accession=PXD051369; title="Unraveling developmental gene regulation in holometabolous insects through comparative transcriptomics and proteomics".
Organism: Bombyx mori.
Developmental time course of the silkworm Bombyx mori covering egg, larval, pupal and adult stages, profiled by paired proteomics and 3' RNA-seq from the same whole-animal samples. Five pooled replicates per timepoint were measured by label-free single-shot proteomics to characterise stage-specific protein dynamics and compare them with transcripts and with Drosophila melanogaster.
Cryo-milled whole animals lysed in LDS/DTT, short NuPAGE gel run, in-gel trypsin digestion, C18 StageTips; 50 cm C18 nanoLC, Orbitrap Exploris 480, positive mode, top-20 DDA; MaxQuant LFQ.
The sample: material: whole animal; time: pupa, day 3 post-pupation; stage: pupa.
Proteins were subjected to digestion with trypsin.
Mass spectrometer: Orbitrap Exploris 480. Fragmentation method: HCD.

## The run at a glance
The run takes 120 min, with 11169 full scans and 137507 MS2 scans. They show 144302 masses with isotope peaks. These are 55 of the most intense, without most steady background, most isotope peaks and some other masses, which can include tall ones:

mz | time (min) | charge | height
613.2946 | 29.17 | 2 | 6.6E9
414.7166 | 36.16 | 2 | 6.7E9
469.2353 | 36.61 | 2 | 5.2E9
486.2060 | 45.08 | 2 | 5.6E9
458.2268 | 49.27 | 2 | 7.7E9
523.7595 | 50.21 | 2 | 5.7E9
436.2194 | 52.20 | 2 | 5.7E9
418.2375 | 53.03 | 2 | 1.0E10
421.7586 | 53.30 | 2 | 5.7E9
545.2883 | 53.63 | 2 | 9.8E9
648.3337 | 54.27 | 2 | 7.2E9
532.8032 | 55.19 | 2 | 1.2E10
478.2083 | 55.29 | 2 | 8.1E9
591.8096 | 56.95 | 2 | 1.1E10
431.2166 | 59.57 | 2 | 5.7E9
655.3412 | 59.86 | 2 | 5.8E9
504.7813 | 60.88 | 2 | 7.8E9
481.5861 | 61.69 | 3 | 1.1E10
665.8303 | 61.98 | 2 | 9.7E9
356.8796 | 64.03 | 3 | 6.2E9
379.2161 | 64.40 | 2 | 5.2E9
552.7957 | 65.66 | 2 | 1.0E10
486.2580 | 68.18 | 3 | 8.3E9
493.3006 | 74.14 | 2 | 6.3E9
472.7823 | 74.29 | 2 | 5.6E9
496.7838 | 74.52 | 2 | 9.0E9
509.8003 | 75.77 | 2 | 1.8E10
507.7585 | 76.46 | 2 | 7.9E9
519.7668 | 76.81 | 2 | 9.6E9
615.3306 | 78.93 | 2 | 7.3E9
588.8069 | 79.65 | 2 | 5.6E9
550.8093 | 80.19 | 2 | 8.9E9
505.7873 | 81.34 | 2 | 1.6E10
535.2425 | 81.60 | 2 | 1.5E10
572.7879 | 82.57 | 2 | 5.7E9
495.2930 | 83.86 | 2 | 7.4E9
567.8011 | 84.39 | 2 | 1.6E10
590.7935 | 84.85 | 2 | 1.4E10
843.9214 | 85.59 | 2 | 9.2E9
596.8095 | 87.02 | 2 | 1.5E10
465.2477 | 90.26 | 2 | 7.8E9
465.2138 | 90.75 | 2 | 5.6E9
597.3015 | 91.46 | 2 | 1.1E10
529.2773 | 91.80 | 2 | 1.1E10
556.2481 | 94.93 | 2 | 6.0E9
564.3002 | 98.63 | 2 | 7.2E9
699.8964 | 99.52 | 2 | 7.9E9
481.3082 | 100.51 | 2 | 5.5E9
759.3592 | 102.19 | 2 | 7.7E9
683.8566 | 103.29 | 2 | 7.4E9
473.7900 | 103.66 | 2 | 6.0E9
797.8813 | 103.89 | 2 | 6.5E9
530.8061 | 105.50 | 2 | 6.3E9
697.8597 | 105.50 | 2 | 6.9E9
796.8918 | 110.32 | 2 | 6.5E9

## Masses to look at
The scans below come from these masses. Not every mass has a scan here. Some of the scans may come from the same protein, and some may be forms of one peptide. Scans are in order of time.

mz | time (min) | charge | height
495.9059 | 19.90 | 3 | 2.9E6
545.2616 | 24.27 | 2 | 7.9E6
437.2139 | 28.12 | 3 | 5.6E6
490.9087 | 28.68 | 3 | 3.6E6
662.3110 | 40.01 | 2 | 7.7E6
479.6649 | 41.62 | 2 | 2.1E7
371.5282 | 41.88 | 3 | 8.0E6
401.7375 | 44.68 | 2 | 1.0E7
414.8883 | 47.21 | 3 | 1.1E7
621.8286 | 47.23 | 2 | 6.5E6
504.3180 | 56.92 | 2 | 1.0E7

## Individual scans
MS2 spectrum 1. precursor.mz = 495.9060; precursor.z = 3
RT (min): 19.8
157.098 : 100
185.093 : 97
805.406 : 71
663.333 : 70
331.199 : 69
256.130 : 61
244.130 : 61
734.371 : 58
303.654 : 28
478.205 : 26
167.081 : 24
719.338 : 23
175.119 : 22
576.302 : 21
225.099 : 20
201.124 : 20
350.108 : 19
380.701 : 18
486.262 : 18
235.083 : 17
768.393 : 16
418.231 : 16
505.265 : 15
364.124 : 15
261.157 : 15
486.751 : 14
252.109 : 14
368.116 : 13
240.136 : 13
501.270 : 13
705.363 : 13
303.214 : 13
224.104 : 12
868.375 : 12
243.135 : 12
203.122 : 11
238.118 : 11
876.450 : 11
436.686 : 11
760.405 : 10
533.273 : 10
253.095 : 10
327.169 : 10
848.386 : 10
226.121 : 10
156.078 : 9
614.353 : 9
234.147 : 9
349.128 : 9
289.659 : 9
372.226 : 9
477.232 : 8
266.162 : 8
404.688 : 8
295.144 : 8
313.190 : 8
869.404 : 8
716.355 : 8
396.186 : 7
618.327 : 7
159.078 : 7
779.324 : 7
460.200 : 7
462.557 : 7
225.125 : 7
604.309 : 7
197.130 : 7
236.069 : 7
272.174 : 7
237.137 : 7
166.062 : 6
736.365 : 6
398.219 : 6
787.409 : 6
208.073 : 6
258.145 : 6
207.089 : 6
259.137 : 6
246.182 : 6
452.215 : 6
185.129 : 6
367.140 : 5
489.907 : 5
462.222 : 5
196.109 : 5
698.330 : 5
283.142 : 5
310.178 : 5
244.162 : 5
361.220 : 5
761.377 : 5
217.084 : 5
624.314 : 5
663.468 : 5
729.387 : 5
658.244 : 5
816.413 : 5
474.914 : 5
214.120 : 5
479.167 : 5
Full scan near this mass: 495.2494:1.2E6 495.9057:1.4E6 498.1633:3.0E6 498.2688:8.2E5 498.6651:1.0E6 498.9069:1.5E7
Top hit: HKEQM(+15.99)SDIEKPQ 90%
Explained peaks:
ion	m/z
y2-H2O	226.121
y2	244.130
b2	266.162
y3	372.226
b7^2	436.686
precursor-H2O^3	489.907
y4	501.270
y5	614.353
y6	729.387
y7	816.413

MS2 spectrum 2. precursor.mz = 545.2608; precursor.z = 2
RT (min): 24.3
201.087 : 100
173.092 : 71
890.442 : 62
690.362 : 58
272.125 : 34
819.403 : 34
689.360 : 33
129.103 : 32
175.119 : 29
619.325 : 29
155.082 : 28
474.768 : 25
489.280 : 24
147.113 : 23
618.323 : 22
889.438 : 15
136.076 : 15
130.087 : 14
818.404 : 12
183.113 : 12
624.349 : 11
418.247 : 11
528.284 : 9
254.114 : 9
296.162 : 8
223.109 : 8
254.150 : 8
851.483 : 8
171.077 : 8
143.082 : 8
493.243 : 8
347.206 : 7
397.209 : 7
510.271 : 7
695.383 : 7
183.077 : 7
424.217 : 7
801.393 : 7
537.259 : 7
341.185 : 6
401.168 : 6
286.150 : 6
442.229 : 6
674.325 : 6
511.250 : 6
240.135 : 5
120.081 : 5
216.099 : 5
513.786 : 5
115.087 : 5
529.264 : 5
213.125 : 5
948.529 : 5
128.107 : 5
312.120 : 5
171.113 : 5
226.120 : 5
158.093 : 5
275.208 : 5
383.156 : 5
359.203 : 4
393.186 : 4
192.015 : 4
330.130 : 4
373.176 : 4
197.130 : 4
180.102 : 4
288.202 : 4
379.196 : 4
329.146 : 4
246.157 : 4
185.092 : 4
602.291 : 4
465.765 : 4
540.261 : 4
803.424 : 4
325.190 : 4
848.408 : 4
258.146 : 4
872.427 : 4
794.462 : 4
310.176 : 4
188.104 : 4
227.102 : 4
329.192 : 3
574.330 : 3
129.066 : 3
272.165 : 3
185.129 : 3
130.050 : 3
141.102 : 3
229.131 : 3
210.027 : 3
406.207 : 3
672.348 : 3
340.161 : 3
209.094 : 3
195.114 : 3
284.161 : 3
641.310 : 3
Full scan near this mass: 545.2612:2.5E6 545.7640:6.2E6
Top hit: AEAEAEAATAR 99%
Explained peaks:
ion	m/z
y1-NH3	158.093
a2	173.092
y1	175.119
b2-H2O	183.077
b2	201.087
y2-NH3	229.131
y2	246.157
b3-H2O	254.114
b3	272.125
int. EAE-H2O	312.120
y3-H2O	329.192
int. EAE	330.130
y3	347.206
a4	373.176
b4-H2O	383.156
b4	401.168
y4	418.247
y5	489.280
y6	618.323
y7	689.360
y8	818.404
y9	889.438

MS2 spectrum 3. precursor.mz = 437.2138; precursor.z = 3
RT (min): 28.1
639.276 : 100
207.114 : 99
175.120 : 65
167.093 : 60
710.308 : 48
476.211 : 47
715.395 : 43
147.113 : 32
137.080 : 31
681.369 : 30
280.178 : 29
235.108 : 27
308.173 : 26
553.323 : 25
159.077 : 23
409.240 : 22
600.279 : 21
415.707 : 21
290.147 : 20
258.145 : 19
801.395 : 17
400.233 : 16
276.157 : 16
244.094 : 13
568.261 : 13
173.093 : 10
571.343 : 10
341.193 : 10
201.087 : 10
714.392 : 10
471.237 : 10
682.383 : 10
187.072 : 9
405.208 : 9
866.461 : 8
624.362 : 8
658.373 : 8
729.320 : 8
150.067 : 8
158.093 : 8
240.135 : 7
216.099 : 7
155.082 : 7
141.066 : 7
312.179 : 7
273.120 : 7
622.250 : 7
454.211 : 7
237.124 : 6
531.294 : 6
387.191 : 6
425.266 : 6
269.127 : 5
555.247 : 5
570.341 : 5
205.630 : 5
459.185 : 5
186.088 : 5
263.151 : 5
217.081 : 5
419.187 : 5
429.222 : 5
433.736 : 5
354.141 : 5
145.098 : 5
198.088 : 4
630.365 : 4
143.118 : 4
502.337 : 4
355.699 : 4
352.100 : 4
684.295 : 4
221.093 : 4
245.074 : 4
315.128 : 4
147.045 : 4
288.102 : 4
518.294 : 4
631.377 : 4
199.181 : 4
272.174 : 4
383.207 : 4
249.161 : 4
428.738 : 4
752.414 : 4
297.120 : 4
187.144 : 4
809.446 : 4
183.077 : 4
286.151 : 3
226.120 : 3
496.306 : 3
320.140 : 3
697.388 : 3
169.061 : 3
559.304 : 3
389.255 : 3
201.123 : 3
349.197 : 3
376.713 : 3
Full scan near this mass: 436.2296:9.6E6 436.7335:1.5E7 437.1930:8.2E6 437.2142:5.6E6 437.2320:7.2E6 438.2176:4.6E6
Top hit: GGEAEGGAGAGALHR 99%
Explained peaks:
ion	m/z
y1-NH3	158.093
y1	175.120
a3	216.099
b3	244.094
b4-H2O	297.120
y2	312.179
b4	315.128
y7^2	341.193
y8^2	376.713
y3	425.266
y10^2	433.736
y4	496.306
y5	553.323
b14^2	568.261
y6	624.362
y8	752.414
y9	809.446
y10	866.461

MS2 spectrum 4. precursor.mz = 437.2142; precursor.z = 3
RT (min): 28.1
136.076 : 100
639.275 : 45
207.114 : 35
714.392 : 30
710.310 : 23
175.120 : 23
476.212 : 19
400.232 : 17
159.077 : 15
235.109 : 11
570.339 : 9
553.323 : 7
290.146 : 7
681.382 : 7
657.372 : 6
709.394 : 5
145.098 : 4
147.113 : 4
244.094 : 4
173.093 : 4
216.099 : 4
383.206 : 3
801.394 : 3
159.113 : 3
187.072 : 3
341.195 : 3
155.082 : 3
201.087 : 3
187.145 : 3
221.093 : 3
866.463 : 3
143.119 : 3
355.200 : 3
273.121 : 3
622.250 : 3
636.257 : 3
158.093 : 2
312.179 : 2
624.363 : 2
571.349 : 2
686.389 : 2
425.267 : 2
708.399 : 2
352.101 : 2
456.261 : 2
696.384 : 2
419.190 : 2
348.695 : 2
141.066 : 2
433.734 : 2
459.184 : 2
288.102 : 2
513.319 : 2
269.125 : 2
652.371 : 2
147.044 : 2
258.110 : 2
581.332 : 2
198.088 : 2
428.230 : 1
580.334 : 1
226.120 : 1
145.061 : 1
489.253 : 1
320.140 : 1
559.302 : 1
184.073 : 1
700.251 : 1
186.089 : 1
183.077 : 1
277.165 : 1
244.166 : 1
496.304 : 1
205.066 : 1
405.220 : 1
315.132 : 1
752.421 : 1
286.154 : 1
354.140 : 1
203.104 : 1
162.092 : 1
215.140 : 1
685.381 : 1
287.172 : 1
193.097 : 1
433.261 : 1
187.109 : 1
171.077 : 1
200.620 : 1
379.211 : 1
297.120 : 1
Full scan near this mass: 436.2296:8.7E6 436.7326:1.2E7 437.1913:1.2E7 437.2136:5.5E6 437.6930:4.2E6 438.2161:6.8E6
The same precursor as scan 3 and at about the same time. Recurring here: that scan's y3, y4, y5, y6, y7^2, y8, y10 and y10^2.
Top hit: GGEAEGGAGAGALHR 90%
Explained peaks:
ion	m/z
y1-NH3	158.093
y1	175.120
a3	216.099
b3	244.094
y5^2	277.165
b4-H2O	297.120
y2	312.179
b4	315.132
y7^2	341.195
y9^2	405.220
y3	425.267
y10^2	433.734
y11-H2O^2	489.253
y4	496.304
y5	553.323
y6	624.363
y7	681.382
y8	752.421
y10	866.463
Likely interfering peptide: SAGSGLPQR [z=2] - b2 159.077, y3 400.232, y4 513.319, y5 570.339, y6 657.372, y7 714.392

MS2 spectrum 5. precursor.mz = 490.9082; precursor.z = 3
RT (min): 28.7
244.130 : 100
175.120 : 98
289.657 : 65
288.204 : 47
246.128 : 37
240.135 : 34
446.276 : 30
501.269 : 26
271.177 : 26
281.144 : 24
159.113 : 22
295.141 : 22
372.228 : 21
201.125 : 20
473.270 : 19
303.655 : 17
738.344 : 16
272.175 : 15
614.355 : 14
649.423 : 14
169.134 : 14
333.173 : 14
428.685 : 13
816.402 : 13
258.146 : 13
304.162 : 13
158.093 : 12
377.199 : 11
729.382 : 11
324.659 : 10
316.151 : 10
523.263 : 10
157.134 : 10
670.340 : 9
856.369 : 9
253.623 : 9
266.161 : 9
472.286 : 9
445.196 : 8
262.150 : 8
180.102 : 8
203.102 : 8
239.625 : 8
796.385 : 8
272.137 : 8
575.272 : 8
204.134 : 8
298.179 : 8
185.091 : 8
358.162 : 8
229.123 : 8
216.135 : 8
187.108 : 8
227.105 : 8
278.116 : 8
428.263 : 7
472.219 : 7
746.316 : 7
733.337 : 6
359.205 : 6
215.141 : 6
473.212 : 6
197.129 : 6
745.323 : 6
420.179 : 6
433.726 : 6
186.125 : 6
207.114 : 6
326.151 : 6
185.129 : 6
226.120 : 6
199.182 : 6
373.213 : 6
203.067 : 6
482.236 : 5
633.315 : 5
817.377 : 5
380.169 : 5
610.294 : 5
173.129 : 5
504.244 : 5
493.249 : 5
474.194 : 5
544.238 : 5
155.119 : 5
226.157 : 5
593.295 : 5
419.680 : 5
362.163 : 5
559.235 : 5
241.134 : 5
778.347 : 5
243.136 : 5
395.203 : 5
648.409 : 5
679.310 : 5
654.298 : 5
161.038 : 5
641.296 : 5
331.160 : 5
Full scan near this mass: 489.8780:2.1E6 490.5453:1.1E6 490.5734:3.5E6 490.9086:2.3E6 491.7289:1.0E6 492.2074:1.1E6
Top hit: HKEQMSDIEKPQ via the M+1 peak 99%
Explained peaks:
ion	m/z
y2-H2O	226.120
y2-NH3	227.105
y2	244.130
b4-NH3^2	253.623
b2	266.161
int. SDI	316.151
int. DIE	358.162
b6-H2O^2	362.163
y3	372.228
b3-H2O	377.199
b3	395.203
b7-H2O^2	419.680
b7-NH3^2	420.179
b7^2	428.685
int. SDIE	445.196
y4	501.269
b4	523.263
y5	614.355
b5	654.298
y6	729.382
y7	816.402
b7	856.369

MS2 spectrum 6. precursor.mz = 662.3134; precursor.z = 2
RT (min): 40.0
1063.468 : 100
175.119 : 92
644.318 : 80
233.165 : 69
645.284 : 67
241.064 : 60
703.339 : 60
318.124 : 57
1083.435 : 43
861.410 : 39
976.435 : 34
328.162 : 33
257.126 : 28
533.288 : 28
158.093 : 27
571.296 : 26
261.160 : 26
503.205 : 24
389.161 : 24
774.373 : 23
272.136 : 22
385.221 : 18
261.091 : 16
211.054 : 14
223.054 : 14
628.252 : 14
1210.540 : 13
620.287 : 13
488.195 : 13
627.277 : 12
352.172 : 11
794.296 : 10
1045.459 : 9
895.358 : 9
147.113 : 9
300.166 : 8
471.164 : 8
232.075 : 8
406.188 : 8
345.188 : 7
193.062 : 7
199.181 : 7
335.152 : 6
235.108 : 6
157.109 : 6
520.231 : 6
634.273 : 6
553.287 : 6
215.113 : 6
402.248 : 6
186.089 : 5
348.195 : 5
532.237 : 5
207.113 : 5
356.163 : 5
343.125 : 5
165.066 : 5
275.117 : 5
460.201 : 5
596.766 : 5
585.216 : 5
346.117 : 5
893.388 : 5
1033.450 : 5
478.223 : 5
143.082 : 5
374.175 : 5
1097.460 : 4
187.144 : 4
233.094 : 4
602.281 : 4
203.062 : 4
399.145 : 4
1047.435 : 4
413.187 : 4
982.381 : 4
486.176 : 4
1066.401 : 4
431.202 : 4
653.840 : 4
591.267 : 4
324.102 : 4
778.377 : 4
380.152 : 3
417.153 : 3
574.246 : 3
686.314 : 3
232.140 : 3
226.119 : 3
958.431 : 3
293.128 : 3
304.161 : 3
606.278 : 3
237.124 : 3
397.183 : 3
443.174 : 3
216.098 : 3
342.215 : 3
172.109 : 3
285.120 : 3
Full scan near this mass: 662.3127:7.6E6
Top hit: LLGM(+15.99)DTTNASER 40% or another sequence or form 60%
Explained peaks:
ion	m/z
y1-H2O	157.109
y1-NH3	158.093
y1	175.119
a2	199.181
y2	304.161
y11-H2O^2	596.766
y7	778.377
y8	893.388
y9-CH4SO	976.435
y10	1097.460
y11	1210.540

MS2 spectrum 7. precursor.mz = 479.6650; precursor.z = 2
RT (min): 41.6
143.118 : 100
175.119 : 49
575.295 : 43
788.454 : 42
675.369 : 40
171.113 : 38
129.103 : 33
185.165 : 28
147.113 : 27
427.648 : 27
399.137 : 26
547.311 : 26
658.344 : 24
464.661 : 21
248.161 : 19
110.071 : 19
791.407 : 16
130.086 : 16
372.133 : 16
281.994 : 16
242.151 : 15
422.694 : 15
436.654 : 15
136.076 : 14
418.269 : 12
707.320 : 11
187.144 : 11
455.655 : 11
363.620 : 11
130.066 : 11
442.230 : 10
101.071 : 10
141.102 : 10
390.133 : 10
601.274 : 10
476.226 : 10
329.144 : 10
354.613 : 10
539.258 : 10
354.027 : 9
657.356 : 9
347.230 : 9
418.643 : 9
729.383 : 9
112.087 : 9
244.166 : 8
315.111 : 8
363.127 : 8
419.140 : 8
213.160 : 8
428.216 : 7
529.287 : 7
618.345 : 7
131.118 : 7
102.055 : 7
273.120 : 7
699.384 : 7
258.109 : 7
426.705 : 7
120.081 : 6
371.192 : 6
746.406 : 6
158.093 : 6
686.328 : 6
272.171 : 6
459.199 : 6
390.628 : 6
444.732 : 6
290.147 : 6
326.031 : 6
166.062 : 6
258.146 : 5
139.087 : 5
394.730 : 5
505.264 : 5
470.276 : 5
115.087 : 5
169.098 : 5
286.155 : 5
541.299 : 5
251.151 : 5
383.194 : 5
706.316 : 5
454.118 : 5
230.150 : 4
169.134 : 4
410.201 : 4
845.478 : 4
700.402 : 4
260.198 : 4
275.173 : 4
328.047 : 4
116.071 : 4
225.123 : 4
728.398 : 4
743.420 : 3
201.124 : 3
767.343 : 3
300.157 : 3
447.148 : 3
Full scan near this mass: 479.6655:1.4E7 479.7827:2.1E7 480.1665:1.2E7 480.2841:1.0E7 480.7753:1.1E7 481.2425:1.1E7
Top hit: unknown

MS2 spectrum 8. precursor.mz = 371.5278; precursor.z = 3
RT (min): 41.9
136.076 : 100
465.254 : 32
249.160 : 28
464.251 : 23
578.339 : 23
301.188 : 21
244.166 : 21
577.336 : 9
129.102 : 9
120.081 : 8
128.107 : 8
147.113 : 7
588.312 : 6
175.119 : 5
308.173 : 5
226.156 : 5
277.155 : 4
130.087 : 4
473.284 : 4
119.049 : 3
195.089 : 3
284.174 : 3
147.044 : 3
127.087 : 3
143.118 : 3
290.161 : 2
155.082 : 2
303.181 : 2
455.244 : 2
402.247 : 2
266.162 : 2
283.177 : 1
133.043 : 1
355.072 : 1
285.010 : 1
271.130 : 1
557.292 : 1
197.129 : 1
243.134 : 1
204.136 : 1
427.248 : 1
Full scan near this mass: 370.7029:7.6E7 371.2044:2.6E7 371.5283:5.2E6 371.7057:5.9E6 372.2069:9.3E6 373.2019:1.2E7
Top hit: HGLFTC(+57.02)IHK 90%
Explained peaks:
ion	m/z
imm(F)	120.081
y1-H2O	129.102
y1-NH3	130.087
imm(C(cam))	133.043
y1	147.113
b2	195.089
y2-H2O	266.162
y2	284.174
b3-H2O	290.161
b3	308.173
a4	427.248
b4	455.244
y4	557.292

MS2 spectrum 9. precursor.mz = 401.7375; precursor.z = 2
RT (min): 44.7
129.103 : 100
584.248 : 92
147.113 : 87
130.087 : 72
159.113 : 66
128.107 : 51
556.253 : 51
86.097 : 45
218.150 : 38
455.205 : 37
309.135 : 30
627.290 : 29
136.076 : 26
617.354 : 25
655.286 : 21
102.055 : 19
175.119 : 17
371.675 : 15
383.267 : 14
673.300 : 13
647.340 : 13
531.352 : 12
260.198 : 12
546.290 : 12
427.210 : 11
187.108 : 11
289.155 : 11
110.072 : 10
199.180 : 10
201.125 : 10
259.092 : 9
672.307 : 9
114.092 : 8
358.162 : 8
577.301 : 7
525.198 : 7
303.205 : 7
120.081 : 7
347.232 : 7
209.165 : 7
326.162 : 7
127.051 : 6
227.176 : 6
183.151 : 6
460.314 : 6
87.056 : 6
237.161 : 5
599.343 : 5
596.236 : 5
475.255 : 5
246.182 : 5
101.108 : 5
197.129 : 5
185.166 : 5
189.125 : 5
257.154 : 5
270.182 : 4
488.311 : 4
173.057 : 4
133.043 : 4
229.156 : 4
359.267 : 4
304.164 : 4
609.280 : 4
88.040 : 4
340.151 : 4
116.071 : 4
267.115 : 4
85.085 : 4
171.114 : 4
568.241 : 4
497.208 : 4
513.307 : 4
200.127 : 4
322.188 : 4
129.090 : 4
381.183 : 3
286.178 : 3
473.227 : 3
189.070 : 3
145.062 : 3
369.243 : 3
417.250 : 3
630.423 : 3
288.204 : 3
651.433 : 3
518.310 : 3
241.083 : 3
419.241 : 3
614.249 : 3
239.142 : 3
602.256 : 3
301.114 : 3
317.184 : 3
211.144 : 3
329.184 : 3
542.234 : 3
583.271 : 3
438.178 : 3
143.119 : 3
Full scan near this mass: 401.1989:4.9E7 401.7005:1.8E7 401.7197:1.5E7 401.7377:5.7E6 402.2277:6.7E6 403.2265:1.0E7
Top hit: GDVAITVK 90%
Explained peaks:
ion	m/z
imm(L/I)	86.097
imm(D)	88.040
imm(K)	101.108
y1-H2O	129.103
y1-NH3	130.087
a2	145.062
y1	147.113
b2	173.057
y2-NH3	229.156
y2	246.182
y3	347.232
y4	460.314
y5	531.352
y6	630.423

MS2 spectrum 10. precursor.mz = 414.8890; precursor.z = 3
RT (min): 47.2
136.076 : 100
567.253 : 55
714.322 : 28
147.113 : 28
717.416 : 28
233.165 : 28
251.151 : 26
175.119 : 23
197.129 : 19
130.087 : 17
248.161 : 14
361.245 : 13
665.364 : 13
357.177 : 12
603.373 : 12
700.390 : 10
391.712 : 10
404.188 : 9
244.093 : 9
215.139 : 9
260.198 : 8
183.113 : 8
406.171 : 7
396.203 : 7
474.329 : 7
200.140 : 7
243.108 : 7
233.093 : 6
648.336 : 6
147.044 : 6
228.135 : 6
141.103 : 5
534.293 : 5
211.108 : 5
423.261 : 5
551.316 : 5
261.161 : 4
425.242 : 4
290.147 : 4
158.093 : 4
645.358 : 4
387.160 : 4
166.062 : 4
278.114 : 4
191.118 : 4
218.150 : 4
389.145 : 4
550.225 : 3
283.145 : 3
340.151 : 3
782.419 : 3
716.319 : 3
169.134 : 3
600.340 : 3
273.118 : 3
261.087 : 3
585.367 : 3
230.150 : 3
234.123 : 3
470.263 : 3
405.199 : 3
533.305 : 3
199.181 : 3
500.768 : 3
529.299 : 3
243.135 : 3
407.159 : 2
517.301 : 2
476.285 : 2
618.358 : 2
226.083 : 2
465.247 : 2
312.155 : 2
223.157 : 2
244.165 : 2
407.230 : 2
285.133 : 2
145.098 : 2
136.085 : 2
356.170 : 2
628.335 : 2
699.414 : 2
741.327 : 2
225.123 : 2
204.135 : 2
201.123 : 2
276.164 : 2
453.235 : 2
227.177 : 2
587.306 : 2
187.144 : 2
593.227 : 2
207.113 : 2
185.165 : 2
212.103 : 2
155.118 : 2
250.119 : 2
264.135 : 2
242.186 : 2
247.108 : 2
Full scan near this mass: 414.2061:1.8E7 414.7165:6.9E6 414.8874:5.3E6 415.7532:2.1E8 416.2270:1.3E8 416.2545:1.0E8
Top hit: EIAFHQEQIK 90%
Explained peaks:
ion	m/z
y1-NH3	130.087
y1	147.113
a2	215.139
b2-H2O	225.123
y2-H2O	242.186
b2	243.135
y2	260.198
y6^2	391.712
y7^2	465.247
y8^2	500.768
y4	517.301
y5-NH3	628.335
y5	645.358
y6	782.419

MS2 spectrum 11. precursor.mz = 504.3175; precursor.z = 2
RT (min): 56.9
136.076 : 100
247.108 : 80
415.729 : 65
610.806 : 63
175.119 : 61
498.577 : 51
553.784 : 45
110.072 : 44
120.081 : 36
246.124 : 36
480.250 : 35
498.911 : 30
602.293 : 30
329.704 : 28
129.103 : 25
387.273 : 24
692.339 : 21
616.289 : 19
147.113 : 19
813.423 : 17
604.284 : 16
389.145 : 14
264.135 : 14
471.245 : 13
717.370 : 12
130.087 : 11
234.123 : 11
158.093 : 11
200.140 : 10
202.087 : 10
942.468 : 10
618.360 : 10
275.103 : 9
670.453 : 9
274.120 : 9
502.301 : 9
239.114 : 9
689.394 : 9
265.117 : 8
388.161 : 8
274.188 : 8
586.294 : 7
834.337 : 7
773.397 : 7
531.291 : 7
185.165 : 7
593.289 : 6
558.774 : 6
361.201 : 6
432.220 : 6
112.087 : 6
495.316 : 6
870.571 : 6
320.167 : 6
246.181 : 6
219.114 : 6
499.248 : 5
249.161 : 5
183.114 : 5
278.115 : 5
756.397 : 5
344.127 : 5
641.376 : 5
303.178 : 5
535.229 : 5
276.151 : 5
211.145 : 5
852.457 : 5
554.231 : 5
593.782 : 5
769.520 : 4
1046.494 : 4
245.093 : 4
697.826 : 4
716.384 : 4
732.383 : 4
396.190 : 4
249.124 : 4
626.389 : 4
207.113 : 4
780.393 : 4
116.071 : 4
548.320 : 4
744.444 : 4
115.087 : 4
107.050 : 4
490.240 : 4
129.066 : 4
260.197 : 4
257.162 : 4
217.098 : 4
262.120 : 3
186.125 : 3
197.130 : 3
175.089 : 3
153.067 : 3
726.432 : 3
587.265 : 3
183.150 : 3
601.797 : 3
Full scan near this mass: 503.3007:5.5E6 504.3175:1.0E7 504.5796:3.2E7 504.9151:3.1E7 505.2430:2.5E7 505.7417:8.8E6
Top hit: HTVPLLTVK 90%
Explained peaks:
ion	m/z
imm(H)	110.072
y1-H2O	129.103
y1-NH3	130.087
y1	147.113
b2	239.114
y2	246.181
b3-H2O	320.167
precursor-H2O^2	495.316
b5	548.320
y6	670.453
b7-H2O	744.444
y7	769.520
y8	870.571

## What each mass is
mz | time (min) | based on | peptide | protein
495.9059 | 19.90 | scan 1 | HKEQM(+15.99)SDIEKPQ | ATP synthase F1 subunit epsilon (A0FDQ6)
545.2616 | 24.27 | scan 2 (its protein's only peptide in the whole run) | AEAEAEAATAR | Hamartin (A0A8R2M171) (rests on one peptide)
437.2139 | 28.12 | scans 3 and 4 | GGEAEGGAGAGALHR | DENN domain-containing protein Crag (A0A8R2HSG2)
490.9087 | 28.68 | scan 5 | HKEQMSDIEKPQ via the M+1 peak | ATP synthase F1 subunit epsilon (A0FDQ6)
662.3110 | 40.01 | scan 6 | LLGM(+15.99)DTTNASER (only a guess) | DENN domain-containing protein Crag (A0A8R2HSG2), if the peptide is right
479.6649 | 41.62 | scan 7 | unknown | -
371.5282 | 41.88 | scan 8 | HGLFTC(+57.02)IHK | GMP reductase (A0A8R2AR31)
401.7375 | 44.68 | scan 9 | GDVAITVK | GMP reductase (A0A8R2AR31)
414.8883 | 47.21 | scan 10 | EIAFHQEQIK | ATP synthase F1 subunit epsilon (A0FDQ6)
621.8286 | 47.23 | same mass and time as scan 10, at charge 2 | EIAFHQEQIK | ATP synthase F1 subunit epsilon (A0FDQ6)
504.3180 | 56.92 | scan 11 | HTVPLLTVK | DENN domain-containing protein Crag (A0A8R2HSG2)

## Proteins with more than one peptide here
- Scans 1, 5 and 10: 2 peptides of ATP synthase F1 subunit epsilon (778527, A0FDQ6). These scans cover residues 76-85 and 94-105 of its 105 residues.
- Scans 3, 4 and 11: 2 peptides of DENN domain-containing protein Crag (A0A8R2HSG2). These scans cover residues 1383-1391 and 1493-1507 of its 1637 residues. Scan 6 may belong here too.
- Scans 8 and 9: 2 peptides of GMP reductase (A0A8R2AR31). These scans cover residues 70-78 and 300-307 of its 346 residues.